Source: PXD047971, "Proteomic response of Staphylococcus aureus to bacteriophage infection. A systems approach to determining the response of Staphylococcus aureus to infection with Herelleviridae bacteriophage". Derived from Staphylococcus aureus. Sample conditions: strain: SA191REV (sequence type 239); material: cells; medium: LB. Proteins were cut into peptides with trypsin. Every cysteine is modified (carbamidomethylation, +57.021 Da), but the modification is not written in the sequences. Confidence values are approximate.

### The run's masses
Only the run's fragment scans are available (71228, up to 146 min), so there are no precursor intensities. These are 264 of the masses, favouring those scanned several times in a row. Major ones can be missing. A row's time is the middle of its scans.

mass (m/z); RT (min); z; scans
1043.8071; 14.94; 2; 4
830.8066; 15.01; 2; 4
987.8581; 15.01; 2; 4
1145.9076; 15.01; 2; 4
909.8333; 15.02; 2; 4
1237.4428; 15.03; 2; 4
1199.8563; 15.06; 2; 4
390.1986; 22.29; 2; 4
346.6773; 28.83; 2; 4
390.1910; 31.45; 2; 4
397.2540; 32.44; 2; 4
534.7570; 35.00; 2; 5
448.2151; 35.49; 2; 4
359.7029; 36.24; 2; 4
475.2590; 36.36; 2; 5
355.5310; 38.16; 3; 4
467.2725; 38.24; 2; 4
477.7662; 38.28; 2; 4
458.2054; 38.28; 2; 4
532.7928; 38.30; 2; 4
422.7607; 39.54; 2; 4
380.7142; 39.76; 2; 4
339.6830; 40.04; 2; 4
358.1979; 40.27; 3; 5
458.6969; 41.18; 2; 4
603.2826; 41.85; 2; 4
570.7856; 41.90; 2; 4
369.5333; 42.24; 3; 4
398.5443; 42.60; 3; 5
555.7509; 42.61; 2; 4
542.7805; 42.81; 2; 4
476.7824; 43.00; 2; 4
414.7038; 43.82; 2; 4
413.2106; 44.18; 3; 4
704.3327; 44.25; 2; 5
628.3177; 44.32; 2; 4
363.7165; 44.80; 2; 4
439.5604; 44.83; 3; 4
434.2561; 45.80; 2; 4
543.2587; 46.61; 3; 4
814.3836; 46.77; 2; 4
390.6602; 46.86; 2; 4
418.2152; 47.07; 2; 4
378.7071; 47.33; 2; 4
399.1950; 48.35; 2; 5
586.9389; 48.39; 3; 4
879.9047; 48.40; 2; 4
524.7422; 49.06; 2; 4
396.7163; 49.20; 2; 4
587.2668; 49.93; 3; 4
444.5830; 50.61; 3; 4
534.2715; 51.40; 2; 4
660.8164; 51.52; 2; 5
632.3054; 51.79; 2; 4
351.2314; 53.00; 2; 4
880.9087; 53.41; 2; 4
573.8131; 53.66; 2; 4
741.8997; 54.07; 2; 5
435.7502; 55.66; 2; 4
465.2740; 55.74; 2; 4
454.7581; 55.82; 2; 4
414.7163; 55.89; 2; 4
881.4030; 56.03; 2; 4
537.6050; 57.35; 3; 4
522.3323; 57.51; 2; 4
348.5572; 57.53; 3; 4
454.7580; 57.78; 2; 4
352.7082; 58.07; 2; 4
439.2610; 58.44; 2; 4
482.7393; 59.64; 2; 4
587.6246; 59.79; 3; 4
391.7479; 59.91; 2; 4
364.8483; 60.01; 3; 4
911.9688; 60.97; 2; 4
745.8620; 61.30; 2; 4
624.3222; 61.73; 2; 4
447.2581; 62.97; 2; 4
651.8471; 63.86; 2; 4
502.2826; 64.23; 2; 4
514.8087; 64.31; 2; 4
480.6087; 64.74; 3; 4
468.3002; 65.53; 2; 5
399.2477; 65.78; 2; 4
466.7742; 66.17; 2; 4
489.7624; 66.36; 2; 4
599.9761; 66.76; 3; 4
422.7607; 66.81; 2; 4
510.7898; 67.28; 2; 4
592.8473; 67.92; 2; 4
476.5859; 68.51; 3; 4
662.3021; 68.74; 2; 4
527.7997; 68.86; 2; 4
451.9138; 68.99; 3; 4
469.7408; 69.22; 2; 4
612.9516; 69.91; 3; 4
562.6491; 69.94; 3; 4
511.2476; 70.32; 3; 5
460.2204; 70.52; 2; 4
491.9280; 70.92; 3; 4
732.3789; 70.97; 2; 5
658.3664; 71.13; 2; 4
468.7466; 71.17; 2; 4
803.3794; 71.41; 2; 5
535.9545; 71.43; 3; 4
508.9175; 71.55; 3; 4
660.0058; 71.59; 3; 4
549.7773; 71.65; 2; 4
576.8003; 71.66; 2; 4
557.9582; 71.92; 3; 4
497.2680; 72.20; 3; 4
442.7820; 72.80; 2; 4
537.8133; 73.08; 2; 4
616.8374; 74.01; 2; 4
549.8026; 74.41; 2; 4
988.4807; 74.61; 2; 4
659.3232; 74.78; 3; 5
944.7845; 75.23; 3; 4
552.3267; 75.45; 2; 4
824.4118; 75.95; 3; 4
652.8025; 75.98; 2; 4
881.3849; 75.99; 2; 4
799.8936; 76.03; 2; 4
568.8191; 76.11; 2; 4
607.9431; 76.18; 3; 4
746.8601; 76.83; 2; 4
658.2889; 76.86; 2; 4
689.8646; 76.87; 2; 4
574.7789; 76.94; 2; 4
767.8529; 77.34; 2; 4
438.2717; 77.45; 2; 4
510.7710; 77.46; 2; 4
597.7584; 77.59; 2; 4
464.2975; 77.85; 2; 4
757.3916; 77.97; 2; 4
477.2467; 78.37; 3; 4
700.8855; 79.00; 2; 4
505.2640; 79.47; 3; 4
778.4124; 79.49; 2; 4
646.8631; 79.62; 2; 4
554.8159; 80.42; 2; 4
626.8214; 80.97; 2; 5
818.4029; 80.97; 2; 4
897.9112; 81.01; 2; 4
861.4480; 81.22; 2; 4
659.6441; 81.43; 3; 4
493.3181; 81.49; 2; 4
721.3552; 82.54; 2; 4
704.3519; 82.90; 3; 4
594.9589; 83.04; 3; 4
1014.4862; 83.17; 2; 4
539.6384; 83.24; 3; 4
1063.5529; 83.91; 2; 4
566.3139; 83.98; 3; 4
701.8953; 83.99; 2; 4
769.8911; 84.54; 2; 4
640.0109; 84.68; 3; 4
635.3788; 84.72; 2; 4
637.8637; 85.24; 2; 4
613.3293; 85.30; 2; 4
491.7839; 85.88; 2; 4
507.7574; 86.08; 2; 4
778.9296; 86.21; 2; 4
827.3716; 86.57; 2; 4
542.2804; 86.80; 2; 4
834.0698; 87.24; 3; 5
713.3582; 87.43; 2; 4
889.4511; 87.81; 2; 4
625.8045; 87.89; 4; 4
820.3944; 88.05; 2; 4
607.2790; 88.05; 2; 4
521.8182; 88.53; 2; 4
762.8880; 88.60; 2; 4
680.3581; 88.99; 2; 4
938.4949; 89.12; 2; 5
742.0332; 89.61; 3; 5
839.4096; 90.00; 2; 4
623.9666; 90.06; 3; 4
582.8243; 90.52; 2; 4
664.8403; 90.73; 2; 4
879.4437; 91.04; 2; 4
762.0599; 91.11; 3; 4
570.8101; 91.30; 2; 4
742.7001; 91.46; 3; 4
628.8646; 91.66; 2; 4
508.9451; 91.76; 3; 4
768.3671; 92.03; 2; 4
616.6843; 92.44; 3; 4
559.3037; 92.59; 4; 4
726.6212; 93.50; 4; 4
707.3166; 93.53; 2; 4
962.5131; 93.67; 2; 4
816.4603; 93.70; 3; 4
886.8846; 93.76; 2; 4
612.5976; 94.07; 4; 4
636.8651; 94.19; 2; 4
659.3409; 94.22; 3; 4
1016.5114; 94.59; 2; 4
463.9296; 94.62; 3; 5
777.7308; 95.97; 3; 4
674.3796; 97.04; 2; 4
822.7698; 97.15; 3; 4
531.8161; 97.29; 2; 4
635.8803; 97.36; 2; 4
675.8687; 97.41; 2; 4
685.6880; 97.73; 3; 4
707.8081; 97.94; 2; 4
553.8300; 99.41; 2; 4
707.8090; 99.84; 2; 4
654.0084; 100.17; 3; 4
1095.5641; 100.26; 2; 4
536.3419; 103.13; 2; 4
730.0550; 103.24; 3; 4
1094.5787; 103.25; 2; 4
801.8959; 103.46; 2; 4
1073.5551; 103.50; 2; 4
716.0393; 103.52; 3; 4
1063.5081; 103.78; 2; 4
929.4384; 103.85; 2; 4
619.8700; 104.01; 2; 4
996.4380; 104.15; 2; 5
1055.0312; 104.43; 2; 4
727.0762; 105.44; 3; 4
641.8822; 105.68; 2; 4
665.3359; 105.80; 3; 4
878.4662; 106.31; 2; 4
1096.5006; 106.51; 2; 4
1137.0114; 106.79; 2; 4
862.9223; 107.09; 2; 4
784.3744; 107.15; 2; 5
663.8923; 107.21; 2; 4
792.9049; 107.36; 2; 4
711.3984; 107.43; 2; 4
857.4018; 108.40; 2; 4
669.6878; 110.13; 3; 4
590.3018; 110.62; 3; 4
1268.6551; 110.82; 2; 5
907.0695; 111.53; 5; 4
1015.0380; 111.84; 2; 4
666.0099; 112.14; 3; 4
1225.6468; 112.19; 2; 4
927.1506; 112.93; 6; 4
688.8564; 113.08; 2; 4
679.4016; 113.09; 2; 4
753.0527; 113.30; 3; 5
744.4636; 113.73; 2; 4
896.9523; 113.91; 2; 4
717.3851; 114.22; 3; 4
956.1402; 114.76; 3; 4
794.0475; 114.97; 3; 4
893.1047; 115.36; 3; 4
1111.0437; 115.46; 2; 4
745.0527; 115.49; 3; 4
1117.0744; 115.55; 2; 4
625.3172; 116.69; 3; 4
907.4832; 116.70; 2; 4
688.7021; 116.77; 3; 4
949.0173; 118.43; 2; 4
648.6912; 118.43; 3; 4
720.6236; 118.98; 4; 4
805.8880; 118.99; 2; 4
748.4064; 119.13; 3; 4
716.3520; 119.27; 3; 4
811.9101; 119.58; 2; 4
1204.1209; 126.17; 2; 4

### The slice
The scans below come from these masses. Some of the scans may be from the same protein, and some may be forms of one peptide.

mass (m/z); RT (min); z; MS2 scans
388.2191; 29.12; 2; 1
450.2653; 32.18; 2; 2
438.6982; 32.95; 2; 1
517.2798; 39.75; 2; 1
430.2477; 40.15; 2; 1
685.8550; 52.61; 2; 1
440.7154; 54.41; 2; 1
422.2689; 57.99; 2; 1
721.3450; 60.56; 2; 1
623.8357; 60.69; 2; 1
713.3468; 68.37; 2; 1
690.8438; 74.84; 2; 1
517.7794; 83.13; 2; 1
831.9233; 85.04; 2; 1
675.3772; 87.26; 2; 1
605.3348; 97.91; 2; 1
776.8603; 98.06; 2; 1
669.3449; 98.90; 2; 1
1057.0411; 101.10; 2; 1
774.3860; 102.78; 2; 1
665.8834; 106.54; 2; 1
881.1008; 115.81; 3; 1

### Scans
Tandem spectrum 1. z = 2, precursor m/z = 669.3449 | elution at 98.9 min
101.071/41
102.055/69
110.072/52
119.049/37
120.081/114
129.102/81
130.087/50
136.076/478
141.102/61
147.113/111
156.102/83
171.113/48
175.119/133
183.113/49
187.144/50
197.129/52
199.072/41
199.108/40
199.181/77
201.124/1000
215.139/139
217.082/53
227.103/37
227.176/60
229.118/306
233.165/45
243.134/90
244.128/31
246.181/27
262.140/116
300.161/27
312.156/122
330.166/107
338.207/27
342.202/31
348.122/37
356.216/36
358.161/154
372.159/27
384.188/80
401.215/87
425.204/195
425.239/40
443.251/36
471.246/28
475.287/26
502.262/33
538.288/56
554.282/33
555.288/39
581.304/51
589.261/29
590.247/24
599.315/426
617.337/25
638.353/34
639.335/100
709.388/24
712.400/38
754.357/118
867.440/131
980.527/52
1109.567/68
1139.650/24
Marked peaks:
147.113 y_1
262.140 y_2
425.204 y_3
538.288 y_4
639.335 y_5
754.357 y_6
867.440 y_7
980.527 y_8
1109.567 y_9
555.288 y_9++
229.118 b_2
358.161 b_3
471.246 b_4
129.102 y_1-H2O
130.087 y_1-NH3
244.128 y_2-H2O
201.124 a_2
330.166 a_3
443.251 a_4
187.144 internal TL-CO
197.129 internal TL-H2O
199.072 internal DT-H2O
215.139 internal TL
217.082 internal DT
243.134 internal IE
342.202 internal LLD
102.055 Imm-E
136.076 Imm-Y
Hits:
1. DIELLDTLYDK - 99%
Protein: TelA-like protein SAV1406 (SAV1406, P60107)
Likely interfering peptide: ILELM[Oxidation]EAVDTYIPTPER (3+, m/z 669.34): y_1 175.119, b_2 227.176, b_3 356.216, y_3 401.215, y_4 502.262, y_5 599.315, y_6 712.400

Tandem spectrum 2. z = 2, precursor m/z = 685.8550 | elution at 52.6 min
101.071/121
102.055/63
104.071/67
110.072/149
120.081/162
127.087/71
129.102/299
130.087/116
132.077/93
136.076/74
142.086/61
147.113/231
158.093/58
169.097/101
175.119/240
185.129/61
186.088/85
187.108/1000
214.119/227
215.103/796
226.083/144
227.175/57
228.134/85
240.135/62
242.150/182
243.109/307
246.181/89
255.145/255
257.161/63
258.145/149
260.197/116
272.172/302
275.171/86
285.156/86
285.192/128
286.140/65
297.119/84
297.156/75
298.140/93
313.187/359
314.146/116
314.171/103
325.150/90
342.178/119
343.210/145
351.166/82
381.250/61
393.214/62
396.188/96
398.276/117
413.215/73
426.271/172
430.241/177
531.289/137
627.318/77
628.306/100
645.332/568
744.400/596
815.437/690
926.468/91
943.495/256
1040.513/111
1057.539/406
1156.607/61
Marked peaks:
175.119 y_1
272.172 y_2
343.210 y_3
430.241 y_4
531.289 y_5
645.332 y_6
744.400 y_7
815.437 y_8
943.495 y_9
1057.539 y_10
1156.607 y_11
215.103 b_2
314.171 b_3
158.093 y_1-NH3
255.145 y_2-NH3
413.215 y_4-NH3
628.306 y_6-NH3
926.468 y_9-NH3
1040.513 y_10-NH3
187.108 a_2
169.097 internal AP
214.119 internal VN
243.109 internal NQ
285.156 internal AVN
313.187 internal VVN
314.146 internal NQA
342.178 internal VNQ
101.071 Imm-Q
Hits:
1. DVVNQAVNTSAPR - 99%
Protein: Clumping factor A (clfA, A0A380DLV9)

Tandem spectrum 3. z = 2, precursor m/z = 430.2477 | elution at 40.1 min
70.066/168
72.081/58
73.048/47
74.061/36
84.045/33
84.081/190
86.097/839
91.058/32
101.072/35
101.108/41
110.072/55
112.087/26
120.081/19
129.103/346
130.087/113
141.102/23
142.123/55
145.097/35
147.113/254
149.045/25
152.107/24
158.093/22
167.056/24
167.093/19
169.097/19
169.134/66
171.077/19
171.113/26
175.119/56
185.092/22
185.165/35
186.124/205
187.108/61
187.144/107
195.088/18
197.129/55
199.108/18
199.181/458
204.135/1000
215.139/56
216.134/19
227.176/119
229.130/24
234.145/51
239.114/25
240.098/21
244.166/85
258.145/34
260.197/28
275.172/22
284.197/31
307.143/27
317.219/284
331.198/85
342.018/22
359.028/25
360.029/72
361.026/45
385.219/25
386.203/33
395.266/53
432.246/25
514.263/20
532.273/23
Marked peaks:
147.113 y_1
275.172 y_2
532.273 y_4
215.139 b_2
129.103 y_1-H2O
130.087 y_1-NH3
258.145 y_2-NH3
385.219 y_3-H2O
386.203 y_3-NH3
514.263 y_4-H2O
197.129 b_2-H2O
187.144 a_2
74.061 Imm-T
84.045 Imm-E-H2O
84.081 Imm-K-NH3
86.097 Imm-L/I
101.072 Imm-Q
101.108 Imm-K
Hits:
1. LTIEQQK - 90%
Protein: TelA-like protein SAV1406 (SAV1406, P60107)

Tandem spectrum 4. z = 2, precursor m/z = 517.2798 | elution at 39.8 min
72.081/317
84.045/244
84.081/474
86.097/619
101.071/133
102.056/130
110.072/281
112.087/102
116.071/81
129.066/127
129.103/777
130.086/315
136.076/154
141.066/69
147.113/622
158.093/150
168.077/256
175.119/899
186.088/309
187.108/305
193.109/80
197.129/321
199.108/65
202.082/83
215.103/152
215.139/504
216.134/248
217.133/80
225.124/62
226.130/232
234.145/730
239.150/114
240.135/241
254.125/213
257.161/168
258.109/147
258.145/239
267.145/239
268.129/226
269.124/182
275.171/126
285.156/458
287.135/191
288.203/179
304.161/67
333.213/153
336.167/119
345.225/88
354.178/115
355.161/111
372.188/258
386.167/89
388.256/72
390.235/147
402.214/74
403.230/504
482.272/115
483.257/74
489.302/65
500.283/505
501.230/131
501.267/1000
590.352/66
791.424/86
Marked peaks:
147.113 y_1
275.171 y_2
388.256 y_3
489.302 y_4
590.352 y_5
791.424 y_7
129.103 y_1-H2O
130.086 y_1-NH3
257.161 y_2-H2O
258.145 y_2-NH3
225.124 b_2-H2O
102.056 a_1
215.139 a_2
84.045 Imm-E-H2O
84.081 Imm-K-NH3
86.097 Imm-L/I
101.071 Imm-Q
Hits:
1. ELSNTTIQK - 99%
Protein: TelA-like protein SAV1406 (SAV1406, P60107)

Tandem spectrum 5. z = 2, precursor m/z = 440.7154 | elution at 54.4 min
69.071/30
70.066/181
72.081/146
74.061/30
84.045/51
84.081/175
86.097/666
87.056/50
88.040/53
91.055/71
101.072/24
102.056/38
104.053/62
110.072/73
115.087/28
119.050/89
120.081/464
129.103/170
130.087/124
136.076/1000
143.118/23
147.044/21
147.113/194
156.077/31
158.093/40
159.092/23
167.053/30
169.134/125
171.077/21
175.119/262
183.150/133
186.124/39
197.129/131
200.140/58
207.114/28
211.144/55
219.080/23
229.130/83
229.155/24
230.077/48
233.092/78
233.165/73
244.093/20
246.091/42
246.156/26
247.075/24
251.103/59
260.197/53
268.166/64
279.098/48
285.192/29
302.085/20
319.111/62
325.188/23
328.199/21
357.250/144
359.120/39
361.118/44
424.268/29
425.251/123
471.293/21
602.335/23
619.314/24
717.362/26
Marked peaks:
147.113 y_1
260.197 y_2
357.250 y_3
471.293 y_4
602.335 y_5
717.362 y_6
279.098 b_2
129.103 y_1-H2O
130.087 y_1-NH3
251.103 a_2
183.150 internal PI-CO
211.144 internal PI
219.080 internal DM-CO
246.091 internal MN
247.075 internal DM
325.188 internal NPI
361.118 internal DMN
70.066 Imm-P
84.081 Imm-K-NH3
86.097 Imm-L/I
87.056 Imm-N
88.040 Imm-D
104.053 Imm-M
136.076 Imm-Y
Hits:
1. YDMNPIK - 99%
Protein: Membrane protein insertase YidC (yidC, P65628)

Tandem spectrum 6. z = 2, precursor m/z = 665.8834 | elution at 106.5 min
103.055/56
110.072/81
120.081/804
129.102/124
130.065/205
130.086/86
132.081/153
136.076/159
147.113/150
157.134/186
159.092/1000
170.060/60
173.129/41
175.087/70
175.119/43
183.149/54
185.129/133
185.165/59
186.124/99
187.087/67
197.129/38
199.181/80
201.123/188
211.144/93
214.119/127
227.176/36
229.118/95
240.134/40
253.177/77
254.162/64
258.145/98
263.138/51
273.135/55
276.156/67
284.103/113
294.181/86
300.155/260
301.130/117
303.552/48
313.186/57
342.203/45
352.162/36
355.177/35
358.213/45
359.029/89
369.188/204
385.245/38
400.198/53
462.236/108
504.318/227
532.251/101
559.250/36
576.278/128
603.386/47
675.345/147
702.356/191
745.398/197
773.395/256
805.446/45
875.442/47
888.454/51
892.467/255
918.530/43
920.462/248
Marked peaks:
147.113 y_1
294.181 y_2
504.318 y_4
603.386 y_5
805.446 y_7
918.530 y_8
185.129 b_2
300.155 b_3
129.102 y_1-H2O
130.086 y_1-NH3
157.134 a_2
342.203 internal LDI
358.213 internal PLF
120.081 Imm-F
Hits:
1. ALDIISDVPLFK - 99%
Protein: GTPases (Dynamin-related) (SAMEA70245418_01047, A0A7I8NK77)
Likely interfering peptide: RPDYIGAFWNVVNWEK (3+, m/z 665.34): b_2 254.162, y_2 276.156, b_3 369.188, y_3 462.236, b_4 532.251, y_4 576.278, y_5 675.345, b_6 702.356, b_7 773.395, y_7 888.454, b_8 920.462

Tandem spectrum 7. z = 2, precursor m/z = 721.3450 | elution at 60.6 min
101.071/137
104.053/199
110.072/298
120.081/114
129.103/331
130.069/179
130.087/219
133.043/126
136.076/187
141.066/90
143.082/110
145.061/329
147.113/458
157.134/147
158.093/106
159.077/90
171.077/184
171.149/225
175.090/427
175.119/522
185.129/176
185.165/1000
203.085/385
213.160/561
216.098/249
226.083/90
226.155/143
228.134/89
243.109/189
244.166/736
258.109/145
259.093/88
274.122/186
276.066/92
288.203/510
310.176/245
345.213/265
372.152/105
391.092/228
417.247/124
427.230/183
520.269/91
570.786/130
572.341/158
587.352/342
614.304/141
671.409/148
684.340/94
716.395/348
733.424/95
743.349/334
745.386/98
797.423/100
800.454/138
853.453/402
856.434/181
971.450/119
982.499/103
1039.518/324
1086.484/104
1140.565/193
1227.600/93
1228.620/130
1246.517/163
Marked peaks:
147.113 y_1
310.176 y_2
684.340 y_5
797.423 y_6
203.085 b_2
274.122 b_3
129.103 y_1-H2O
130.087 y_1-NH3
733.424 y_6-CH4SO
175.090 a_2
101.071 Imm-Q
104.053 Imm-M
136.076 Imm-Y
Hits:
1. MAANQELM[Oxidation]QVYK - 99%
Protein: Membrane protein insertase YidC (yidC, P65628)
Likely interfering peptide: VLADNQEVNLTPK (2+, m/z 720.89): b_2 213.160, y_2 244.166, y_3 345.213, y_5 572.341, y_6 671.409, y_7 800.454, y_11 1228.620

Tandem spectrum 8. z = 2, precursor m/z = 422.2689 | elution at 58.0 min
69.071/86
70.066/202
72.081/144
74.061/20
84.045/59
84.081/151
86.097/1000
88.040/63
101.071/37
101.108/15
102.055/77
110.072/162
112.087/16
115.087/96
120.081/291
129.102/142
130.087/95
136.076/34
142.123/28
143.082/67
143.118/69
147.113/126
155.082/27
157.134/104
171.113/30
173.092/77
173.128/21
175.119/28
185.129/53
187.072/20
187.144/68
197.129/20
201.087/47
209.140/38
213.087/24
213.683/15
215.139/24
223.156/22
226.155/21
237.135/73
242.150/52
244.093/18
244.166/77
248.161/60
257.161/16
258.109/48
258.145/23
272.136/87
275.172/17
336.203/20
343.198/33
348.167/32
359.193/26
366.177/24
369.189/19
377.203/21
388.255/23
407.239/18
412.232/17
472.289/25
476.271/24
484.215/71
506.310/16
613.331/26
Marked peaks:
147.113 y_1
275.172 y_2
388.255 y_3
215.139 b_2
129.102 y_1-H2O
130.087 y_1-NH3
257.161 y_2-H2O
258.145 y_2-NH3
197.129 b_2-H2O
187.144 a_2
343.198 internal TIQ
74.061 Imm-T
84.045 Imm-Q-NH3
84.081 Imm-K-NH3
86.097 Imm-L/I
101.071 Imm-Q
101.108 Imm-K
Hits:
1. ITIQLQK - 85%
2. another sequence or form - 15%
Protein: TelA-like protein SAV1406 (SAV1406, P60107)

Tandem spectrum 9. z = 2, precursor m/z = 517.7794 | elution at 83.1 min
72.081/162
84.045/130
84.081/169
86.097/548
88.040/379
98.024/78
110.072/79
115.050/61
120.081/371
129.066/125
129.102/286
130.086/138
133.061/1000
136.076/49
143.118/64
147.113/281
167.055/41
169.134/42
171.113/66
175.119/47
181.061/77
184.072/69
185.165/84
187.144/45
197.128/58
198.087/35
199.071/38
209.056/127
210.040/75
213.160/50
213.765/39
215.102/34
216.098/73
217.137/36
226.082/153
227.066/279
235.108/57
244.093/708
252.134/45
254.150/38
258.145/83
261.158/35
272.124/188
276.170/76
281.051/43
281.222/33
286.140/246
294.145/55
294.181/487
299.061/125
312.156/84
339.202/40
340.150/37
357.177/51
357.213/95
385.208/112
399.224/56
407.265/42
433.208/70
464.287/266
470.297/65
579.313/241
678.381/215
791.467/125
Marked peaks:
147.113 y_1
294.181 y_2
407.265 y_3
464.287 y_4
579.313 y_5
678.381 y_6
791.467 y_7
244.093 b_2
357.177 b_3
129.102 y_1-H2O
130.086 y_1-NH3
276.170 y_2-H2O
226.082 b_2-H2O
227.066 b_2-NH3
340.150 b_3-NH3
88.040 a_1
216.098 a_2
143.118 internal GL-CO
171.113 internal GL
185.165 internal LV-CO
213.160 internal LV
215.102 internal VD
261.158 internal LF
272.124 internal VDG
286.140 internal DGL
385.208 internal LVDG
433.208 internal DGLF
72.081 Imm-V
84.045 Imm-Q-NH3
84.081 Imm-K-NH3
86.097 Imm-L/I
120.081 Imm-F
Hits:
1. DQLVDGLFK - 99%
Protein: Membrane protein insertase YidC (yidC, P65628)

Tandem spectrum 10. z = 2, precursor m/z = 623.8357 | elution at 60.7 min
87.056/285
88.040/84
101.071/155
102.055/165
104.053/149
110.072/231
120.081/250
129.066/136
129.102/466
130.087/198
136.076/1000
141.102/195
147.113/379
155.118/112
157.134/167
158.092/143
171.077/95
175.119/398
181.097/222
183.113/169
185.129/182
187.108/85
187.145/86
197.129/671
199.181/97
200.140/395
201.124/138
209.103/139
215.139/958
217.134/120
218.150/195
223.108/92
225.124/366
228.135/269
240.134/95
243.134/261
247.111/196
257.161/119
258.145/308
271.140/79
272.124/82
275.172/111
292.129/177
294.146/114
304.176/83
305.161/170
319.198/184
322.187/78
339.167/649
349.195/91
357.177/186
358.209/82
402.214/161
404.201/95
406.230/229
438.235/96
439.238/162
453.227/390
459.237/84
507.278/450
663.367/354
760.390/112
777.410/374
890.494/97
Marked peaks:
147.113 y_1
218.150 y_2
319.198 y_3
406.230 y_4
507.278 y_5
663.367 y_7
777.410 y_8
890.494 y_9
243.134 b_2
357.177 b_3
129.102 y_1-H2O
130.087 y_1-NH3
200.140 y_2-H2O
201.124 y_2-NH3
760.390 y_8-NH3
225.124 b_2-H2O
339.167 b_3-H2O
102.055 a_1
215.139 a_2
240.134 internal GVT-H2O
258.145 internal GVT
271.140 internal NGV
87.056 Imm-N
Hits:
1. ELNLNGVTSTAK - 99%
Protein: Clumping factor A (clfA, A0A380DLV9)

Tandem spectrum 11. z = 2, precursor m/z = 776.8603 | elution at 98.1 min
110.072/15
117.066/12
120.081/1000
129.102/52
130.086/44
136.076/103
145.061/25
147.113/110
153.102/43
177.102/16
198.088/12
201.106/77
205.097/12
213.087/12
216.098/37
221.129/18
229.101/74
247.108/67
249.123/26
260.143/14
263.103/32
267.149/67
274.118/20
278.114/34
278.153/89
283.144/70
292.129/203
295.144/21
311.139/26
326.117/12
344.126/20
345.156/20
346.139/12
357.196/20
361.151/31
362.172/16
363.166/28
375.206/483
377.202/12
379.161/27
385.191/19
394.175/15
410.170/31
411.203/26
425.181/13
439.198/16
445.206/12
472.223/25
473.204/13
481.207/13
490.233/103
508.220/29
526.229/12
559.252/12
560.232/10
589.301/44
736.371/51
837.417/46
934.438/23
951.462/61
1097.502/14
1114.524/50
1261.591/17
Marked peaks:
147.113 y_1
278.153 y_2
375.206 y_3
490.233 y_4
589.301 y_5
736.371 y_6
837.417 y_7
951.462 y_8
1114.524 y_9
1261.591 y_10
145.061 b_2
292.129 b_3
439.198 b_4
129.102 y_1-H2O
130.086 y_1-NH3
260.143 y_2-H2O
357.196 y_3-H2O
472.223 y_4-H2O
473.204 y_4-NH3
934.438 y_8-NH3
1097.502 y_9-NH3
274.118 b_3-H2O
117.066 a_2
411.203 a_4
177.102 internal GF-CO
198.088 internal NT-H2O
201.106 internal PM-CO
205.097 internal GF
213.087 internal DP
216.098 internal NT
221.129 internal TF-CO
229.101 internal PM
249.123 internal TF
267.149 internal FF-CO
278.114 internal YN
283.144 internal FY-CO
295.144 internal FF
311.139 internal FY
344.126 internal DPM
345.156 internal NTF-H2O
361.151 internal YNT-H2O
362.172 internal FVD
363.166 internal NTF
379.161 internal YNT
425.181 internal FYN
526.229 internal FYNT
120.081 Imm-F
136.076 Imm-Y
Hits:
1. SGFFYNTFVDPMK - 99%
Protein: Membrane protein insertase YidC (yidC, P65628)

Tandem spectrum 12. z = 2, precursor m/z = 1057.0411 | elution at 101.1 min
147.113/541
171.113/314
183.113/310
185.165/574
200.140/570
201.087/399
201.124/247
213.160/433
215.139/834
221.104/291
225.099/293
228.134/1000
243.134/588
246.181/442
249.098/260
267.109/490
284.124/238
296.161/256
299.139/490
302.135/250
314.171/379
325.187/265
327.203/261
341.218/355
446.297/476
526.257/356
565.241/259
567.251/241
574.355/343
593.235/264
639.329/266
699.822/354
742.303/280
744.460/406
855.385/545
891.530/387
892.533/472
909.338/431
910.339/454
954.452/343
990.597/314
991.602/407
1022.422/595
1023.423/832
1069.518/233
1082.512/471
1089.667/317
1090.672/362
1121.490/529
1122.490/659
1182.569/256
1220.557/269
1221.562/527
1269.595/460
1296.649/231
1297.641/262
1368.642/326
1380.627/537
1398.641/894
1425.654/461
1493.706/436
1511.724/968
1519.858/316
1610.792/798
Marked peaks:
147.113 y_1
246.181 y_2
1082.512 b_13
1296.649 b_15
Hits:
1. AAVAADAPAAGTDITNQLTDVK - 45%
2. HSGAPLTGGKEFDEIDLKAK - 15%
3. another sequence or form - 40%
More than one sequence is compatible with the scan.
Protein: Clumping factor A (clfA, A0A380DLV9), if the peptide is right

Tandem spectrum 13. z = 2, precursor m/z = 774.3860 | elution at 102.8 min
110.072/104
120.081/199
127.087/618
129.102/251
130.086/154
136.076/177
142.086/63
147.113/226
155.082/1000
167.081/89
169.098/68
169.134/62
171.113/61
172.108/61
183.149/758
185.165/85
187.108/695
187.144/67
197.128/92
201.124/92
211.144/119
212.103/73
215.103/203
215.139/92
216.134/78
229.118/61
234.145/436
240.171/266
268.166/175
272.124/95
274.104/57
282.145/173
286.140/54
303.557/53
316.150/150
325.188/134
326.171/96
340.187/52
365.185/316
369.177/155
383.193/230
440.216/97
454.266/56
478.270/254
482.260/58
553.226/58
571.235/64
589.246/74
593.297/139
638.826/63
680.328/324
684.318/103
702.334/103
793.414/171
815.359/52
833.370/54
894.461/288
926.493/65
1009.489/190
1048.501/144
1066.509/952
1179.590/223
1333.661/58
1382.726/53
Marked peaks:
147.113 y_1
234.145 y_2
365.185 y_3
478.270 y_4
593.297 y_5
680.328 y_6
793.414 y_7
894.461 y_8
1009.489 y_9
1066.509 y_10
1179.590 y_11
638.826 y_12++
1333.661 y_13
215.103 b_2
272.124 b_3
369.177 b_4
482.260 b_5
129.102 y_1-H2O
130.086 y_1-NH3
216.134 y_2-H2O
1048.501 y_10-H2O
187.108 a_2
454.266 a_5
127.087 internal GP-CO
155.082 internal GP
171.113 internal IG
183.149 internal PI-CO
187.144 internal TL-CO
197.128 internal TL-H2O
201.124 internal LS
211.144 internal PI
215.139 internal TL
229.118 internal DL
268.166 internal GPI
274.104 internal GDT
286.140 internal IGD
316.150 internal LSD
325.188 internal GPIG
383.193 internal PIGD
Hits:
1. DVGPIGDTLSDLMSK - 99%
Protein: TelA-like protein SAV1406 (SAV1406, P60107)

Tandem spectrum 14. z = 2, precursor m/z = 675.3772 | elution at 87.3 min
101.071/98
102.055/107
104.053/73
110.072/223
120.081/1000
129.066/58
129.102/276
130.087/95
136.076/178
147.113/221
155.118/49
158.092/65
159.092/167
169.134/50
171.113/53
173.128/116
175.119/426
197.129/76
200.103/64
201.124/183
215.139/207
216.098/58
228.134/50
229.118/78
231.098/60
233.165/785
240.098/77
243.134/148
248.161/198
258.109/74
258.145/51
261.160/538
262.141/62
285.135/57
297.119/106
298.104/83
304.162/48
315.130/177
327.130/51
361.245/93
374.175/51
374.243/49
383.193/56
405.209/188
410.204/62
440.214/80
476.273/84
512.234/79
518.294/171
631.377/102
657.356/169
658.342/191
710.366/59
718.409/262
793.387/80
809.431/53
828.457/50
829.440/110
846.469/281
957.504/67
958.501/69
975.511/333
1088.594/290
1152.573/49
Marked peaks:
175.119 y_1
304.162 y_2
405.209 y_3
518.294 y_4
631.377 y_5
718.409 y_6
846.469 y_7
975.511 y_8
1088.594 y_9
261.160 b_2
374.243 b_3
158.092 y_1-NH3
828.457 y_7-H2O
829.440 y_7-NH3
957.504 y_8-H2O
233.165 a_2
173.128 internal SL-CO
197.129 internal IT-H2O
201.124 internal SL
215.139 internal IT
216.098 internal QS
231.098 internal TE
240.098 internal EQ-H2O
243.134 internal LE
258.109 internal EQ
101.071 Imm-Q
102.055 Imm-E
120.081 Imm-F
958.501 y_8-H2O M+1
Hits:
1. LFLEQSLITER picked at isotope +1 - 99%
Protein: GTPases (Dynamin-related) (SAMEA70245418_01047, A0A7I8NK77)

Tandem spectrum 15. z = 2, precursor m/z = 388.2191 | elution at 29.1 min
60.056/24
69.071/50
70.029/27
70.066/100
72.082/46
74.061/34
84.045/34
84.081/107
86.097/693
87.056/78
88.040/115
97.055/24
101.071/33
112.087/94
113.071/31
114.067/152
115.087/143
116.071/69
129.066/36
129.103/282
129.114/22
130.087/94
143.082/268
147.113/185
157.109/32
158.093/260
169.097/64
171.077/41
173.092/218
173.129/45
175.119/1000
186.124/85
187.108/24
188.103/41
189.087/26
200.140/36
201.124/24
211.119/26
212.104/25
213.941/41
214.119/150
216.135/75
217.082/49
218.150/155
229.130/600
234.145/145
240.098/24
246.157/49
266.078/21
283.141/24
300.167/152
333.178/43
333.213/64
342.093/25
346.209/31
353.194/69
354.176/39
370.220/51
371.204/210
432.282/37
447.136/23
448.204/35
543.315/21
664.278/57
Marked peaks:
147.113 y_1
234.145 y_2
333.213 y_3
432.282 y_4
129.103 y_1-H2O
130.087 y_1-NH3
216.135 y_2-H2O
543.315 y_5-NH3
87.056 a_1
188.103 a_2
72.082 Imm-V
74.061 Imm-T
84.045 Imm-Q-NH3
84.081 Imm-K-NH3
101.071 Imm-Q
Hits:
1. NTQVVSK - 90%
Protein: Membrane protein insertase YidC (yidC, P65628)

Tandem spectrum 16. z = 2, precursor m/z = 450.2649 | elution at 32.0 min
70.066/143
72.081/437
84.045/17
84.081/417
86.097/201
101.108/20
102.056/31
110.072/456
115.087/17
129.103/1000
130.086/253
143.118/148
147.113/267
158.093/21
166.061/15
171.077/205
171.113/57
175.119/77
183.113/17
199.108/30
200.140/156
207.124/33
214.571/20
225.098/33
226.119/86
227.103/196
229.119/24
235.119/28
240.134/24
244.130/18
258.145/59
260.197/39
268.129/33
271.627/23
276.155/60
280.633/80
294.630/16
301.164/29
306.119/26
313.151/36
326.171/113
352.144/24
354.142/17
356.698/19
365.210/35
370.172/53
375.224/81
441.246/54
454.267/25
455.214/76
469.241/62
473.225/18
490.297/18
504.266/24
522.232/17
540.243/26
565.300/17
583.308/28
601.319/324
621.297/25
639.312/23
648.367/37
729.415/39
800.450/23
Marked peaks:
147.113 y_1
276.155 y_2
375.224 y_3
504.266 y_4
601.319 y_5
301.164 y_5++
729.415 y_6
365.210 y_6++
800.450 y_7
171.113 b_2
129.103 y_1-H2O
130.086 y_1-NH3
258.145 y_2-H2O
583.308 y_5-H2O
356.698 y_6-NH3++
143.118 a_2
326.171 internal PEV
454.267 internal KPEV
455.214 internal PEVE
70.066 Imm-P
72.081 Imm-V
84.045 Imm-E-H2O
84.081 Imm-K-NH3
101.108 Imm-K
102.056 Imm-E
Hits:
1. VAKPEVEK - 99%
Protein: Membrane protein insertase YidC (yidC, P65628)

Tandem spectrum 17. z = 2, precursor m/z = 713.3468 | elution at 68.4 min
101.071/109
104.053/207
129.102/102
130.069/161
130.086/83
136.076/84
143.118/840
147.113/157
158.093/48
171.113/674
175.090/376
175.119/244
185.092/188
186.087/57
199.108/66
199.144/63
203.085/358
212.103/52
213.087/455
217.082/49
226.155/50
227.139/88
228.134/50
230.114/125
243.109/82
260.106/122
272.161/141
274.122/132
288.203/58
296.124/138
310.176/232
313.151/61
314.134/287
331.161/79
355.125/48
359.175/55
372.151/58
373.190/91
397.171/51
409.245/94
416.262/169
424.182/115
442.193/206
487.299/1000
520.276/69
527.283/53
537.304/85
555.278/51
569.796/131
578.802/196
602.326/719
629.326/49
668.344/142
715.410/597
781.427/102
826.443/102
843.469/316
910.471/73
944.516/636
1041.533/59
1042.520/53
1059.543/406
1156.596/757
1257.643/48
Relative to scan 7, this peptide measures about 16.00 Da lighter. Recurring here: that scan's b_2, b_3, y_1 and y_2. Moved by the same mass: that scan's y_5 to 668.344, y_6 to 781.427.
Marked peaks:
147.113 y_1
310.176 y_2
409.245 y_3
537.304 y_4
668.344 y_5
781.427 y_6
910.471 y_7
203.085 b_2
274.122 b_3
129.102 y_1-H2O
130.086 y_1-NH3
520.276 y_4-NH3
175.090 a_2
101.071 Imm-Q
104.053 Imm-M
136.076 Imm-Y
Hits:
1. MAANQELMQVYK - 99%
Protein: Membrane protein insertase YidC (yidC, P65628)

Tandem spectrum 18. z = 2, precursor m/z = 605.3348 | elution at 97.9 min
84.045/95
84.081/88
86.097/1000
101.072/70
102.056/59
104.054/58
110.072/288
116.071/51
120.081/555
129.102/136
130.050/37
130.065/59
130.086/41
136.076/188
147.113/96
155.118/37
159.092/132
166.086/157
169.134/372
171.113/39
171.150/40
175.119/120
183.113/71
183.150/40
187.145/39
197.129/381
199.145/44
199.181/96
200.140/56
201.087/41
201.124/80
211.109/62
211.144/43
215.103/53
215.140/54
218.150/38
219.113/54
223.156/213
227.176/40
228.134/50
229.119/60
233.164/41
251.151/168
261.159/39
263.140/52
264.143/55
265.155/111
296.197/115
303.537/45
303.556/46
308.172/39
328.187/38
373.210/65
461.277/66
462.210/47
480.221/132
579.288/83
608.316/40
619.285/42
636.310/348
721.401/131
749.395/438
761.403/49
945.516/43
Marked peaks:
166.086 y_1
265.155 y_2
461.277 y_4
251.151 b_2
480.221 b_4
579.288 b_5
636.310 b_6
749.395 b_7
945.516 b_9
462.210 b_4-H2O
619.285 b_6-NH3
223.156 a_2
608.316 a_6
721.401 a_7
169.134 internal PV-CO
171.113 internal GI
171.150 internal VV-CO
183.150 internal IP-CO
197.129 internal PV
199.145 internal VV
200.140 internal IN-CO
211.144 internal IP
215.103 internal DV
228.134 internal IN
296.197 internal PVV
86.097 Imm-L/I
110.072 Imm-H
120.081 Imm-F
Hits:
1. HINDVGIPVVF - 99%
Protein: GTPases (Dynamin-related) (SAMEA70245418_01047, A0A7I8NK77)

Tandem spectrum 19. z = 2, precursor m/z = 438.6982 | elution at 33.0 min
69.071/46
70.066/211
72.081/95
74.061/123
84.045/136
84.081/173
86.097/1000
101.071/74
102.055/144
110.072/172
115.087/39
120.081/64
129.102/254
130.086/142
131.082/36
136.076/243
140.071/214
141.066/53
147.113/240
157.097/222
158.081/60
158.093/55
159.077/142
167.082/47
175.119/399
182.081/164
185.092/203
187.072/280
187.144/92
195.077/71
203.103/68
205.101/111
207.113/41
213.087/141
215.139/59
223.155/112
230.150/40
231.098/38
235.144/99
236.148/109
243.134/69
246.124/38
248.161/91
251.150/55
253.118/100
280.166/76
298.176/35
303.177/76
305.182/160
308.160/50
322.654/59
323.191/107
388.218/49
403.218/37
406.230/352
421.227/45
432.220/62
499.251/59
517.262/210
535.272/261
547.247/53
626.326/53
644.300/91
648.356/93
Marked peaks:
175.119 y_1
303.177 y_2
432.220 y_3
547.247 y_4
644.300 y_5
322.654 y_5++
158.093 y_1-NH3
74.061 a_1
205.101 a_2
70.066 Imm-P
84.045 Imm-E-H2O
101.071 Imm-Q
102.055 Imm-E
Hits:
1. TMPDEQR - 90%
Protein: Membrane protein insertase YidC (yidC, P65628)

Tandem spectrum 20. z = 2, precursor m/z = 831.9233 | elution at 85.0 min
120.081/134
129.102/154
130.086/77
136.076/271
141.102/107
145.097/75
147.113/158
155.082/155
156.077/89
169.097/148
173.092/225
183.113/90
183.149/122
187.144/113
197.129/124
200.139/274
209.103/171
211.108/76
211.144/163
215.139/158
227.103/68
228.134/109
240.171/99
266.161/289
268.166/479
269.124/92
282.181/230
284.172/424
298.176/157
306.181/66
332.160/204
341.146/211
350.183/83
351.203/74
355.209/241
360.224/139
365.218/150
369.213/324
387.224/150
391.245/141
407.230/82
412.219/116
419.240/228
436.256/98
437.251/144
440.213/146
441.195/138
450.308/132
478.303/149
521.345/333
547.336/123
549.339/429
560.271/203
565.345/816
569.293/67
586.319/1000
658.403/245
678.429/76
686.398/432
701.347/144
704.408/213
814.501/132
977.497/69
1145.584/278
Marked peaks:
147.113 y_1
360.224 y_3
586.319 y_5
701.347 y_6
977.497 y_8
1145.584 y_10
173.092 b_2
387.224 b_4
129.102 y_1-H2O
130.086 y_1-NH3
569.293 y_5-NH3
155.082 b_2-H2O
268.166 b_3-H2O
369.213 b_4-H2O
145.097 a_2
332.160 internal PAY
341.146 internal PEN
440.213 internal PENV
560.271 internal PAYID
136.076 Imm-Y
Hits:
1. ATLTMPAYIDPENVK - 99%
Protein: a variant or close relative of Clumping factor A (clfA, A0A380DLV9)

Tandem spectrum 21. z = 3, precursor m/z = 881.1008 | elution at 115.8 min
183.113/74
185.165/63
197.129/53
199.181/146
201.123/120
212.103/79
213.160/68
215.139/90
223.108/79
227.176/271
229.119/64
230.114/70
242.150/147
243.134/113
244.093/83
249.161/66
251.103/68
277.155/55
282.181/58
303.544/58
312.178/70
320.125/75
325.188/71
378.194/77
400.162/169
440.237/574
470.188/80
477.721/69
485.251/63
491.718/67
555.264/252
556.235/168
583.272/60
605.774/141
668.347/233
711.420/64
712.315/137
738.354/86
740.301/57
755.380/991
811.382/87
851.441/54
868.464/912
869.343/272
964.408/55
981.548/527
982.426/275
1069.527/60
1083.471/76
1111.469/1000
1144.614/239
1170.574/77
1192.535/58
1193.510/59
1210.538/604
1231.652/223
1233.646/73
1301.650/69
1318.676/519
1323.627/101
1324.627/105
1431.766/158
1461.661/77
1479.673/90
Marked peaks:
312.178 y_2
440.237 y_3
555.264 y_4
668.347 y_5
755.380 y_6
378.194 y_6++
868.464 y_7
981.548 y_8
1144.614 y_9
1231.652 y_10
1318.676 y_11
1431.766 y_12
400.162 b_3
740.301 b_6
869.343 b_7
982.426 b_8
491.718 b_8++
1111.469 b_9
556.235 b_9++
1210.538 b_10
605.774 b_10++
1323.627 b_11
738.354 y_6-NH3
851.441 y_7-NH3
1301.650 y_11-NH3
1192.535 b_10-H2O
1193.510 b_10-NH3
1479.673 b_13-H2O
1083.471 a_9
183.113 internal LS-H2O
185.165 internal VL-CO
199.181 internal LI-CO
201.123 internal LS
213.160 internal VL
215.139 internal EL-CO
223.108 internal SY-CO
227.176 internal LI
229.119 internal EV
243.134 internal EL
244.093 internal EN
249.161 internal YL-CO
251.103 internal SY
277.155 internal YL
470.188 internal PENE
583.272 internal PENEL
712.315 internal PENELE
1324.627 b_11 M+1
Hits:
1. FDHPENELEVLSSYLISLDQHR - 99%
Protein: GTPases (Dynamin-related) (SAMEA70245418_01047, A0A7I8NK77)

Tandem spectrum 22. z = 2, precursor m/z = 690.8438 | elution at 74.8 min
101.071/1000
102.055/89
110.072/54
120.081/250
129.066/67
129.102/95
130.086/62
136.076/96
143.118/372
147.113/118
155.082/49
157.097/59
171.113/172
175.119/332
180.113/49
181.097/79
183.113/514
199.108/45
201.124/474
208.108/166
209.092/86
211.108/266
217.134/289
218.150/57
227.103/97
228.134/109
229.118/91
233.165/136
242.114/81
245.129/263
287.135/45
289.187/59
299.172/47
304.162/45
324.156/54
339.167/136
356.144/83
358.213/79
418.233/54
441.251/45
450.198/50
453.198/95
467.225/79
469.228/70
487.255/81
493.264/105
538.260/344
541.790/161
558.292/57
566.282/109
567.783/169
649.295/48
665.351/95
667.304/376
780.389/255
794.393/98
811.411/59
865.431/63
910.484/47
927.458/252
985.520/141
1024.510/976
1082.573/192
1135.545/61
Marked peaks:
175.119 y_1
304.162 y_2
467.225 y_3
538.260 y_4
667.304 y_5
780.389 y_6
927.458 y_7
1024.510 y_8
229.118 b_2
287.135 y_2-NH3
450.198 y_3-NH3
649.295 y_5-H2O
1135.545 y_9-NH3
567.783 y_9-H2O++
211.108 b_2-H2O
339.167 b_3-H2O
102.055 a_1
201.124 a_2
217.134 internal PF-CO
228.134 internal VQ
245.129 internal PF
358.213 internal PFI
487.255 internal PFIE
558.292 internal PFIEA
101.071 Imm-Q
120.081 Imm-F
136.076 Imm-Y
Hits:
1. EVQPFIEAYER - 99%
Protein: Membrane protein insertase YidC (yidC, P65628)
Likely interfering peptide: GLQPPEELVEAAK (2+, m/z 690.87): y_1 147.113, b_2 171.113, y_2 218.150, y_3 289.187, b_3 299.172, y_4 418.233, y_9 985.520, y_10 1082.573

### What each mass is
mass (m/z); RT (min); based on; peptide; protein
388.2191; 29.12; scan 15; NTQVVSK; yidC
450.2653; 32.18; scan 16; VAKPEVEK; yidC
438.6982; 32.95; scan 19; TMPDEQR; yidC
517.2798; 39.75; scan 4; ELSNTTIQK; SAV1406
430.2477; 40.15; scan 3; LTIEQQK; SAV1406
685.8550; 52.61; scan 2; DVVNQAVNTSAPR; clfA
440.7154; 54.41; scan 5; YDMNPIK; yidC
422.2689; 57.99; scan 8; ITIQLQK; SAV1406
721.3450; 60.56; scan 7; MAANQELM[Oxidation]QVYK; yidC
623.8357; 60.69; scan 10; ELNLNGVTSTAK; clfA
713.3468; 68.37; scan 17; MAANQELMQVYK; yidC
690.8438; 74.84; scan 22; EVQPFIEAYER; yidC
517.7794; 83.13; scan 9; DQLVDGLFK; yidC
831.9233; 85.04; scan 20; ATLTMPAYIDPENVK; a variant or close relative of clfA
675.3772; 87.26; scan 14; LFLEQSLITER picked at isotope +1; GTPases (Dynamin-related) (A0A7I8NK77)
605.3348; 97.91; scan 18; HINDVGIPVVF; GTPases (Dynamin-related) (A0A7I8NK77)
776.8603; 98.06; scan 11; SGFFYNTFVDPMK; yidC
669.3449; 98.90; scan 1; DIELLDTLYDK; SAV1406
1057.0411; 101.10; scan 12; AAVAADAPAAGTDITNQLTDVK (only a guess); clfA, if the peptide is right
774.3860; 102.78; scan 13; DVGPIGDTLSDLMSK; SAV1406
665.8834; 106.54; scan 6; ALDIISDVPLFK; GTPases (Dynamin-related) (A0A7I8NK77)
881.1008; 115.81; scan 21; FDHPENELEVLSSYLISLDQHR; GTPases (Dynamin-related) (A0A7I8NK77)

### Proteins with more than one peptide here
- Scans 1, 3, 4, 8 and 13: 5 peptides of TelA-like protein SAV1406 (SAV1406, P60107). These scans cover residues 21-29, 32-38, 81-95, 140-146 and 154-164 of its 378 residues.
- Scans 2, 10 and 20: 3 peptides of Clumping factor A (clfA, A0A380DLV9) or of its close relatives. Scan 12 may belong here too.
- Scans 5, 7, 9, 11, 15, 16, 17, 19 and 22: 8 peptides of Membrane protein insertase YidC (yidC, P65628). These scans cover residues 29-41, 91-98, 113-124, 126-132, 156-164, 198-204, 258-268 and 280-286 of its 290 residues.
- Scans 6, 14, 18 and 21: 4 peptides of GTPases (Dynamin-related) (SAMEA70245418_01047, A0A7I8NK77). These scans cover residues 206-216, 258-279, 586-597 and 1012-1022 of its 1171 residues.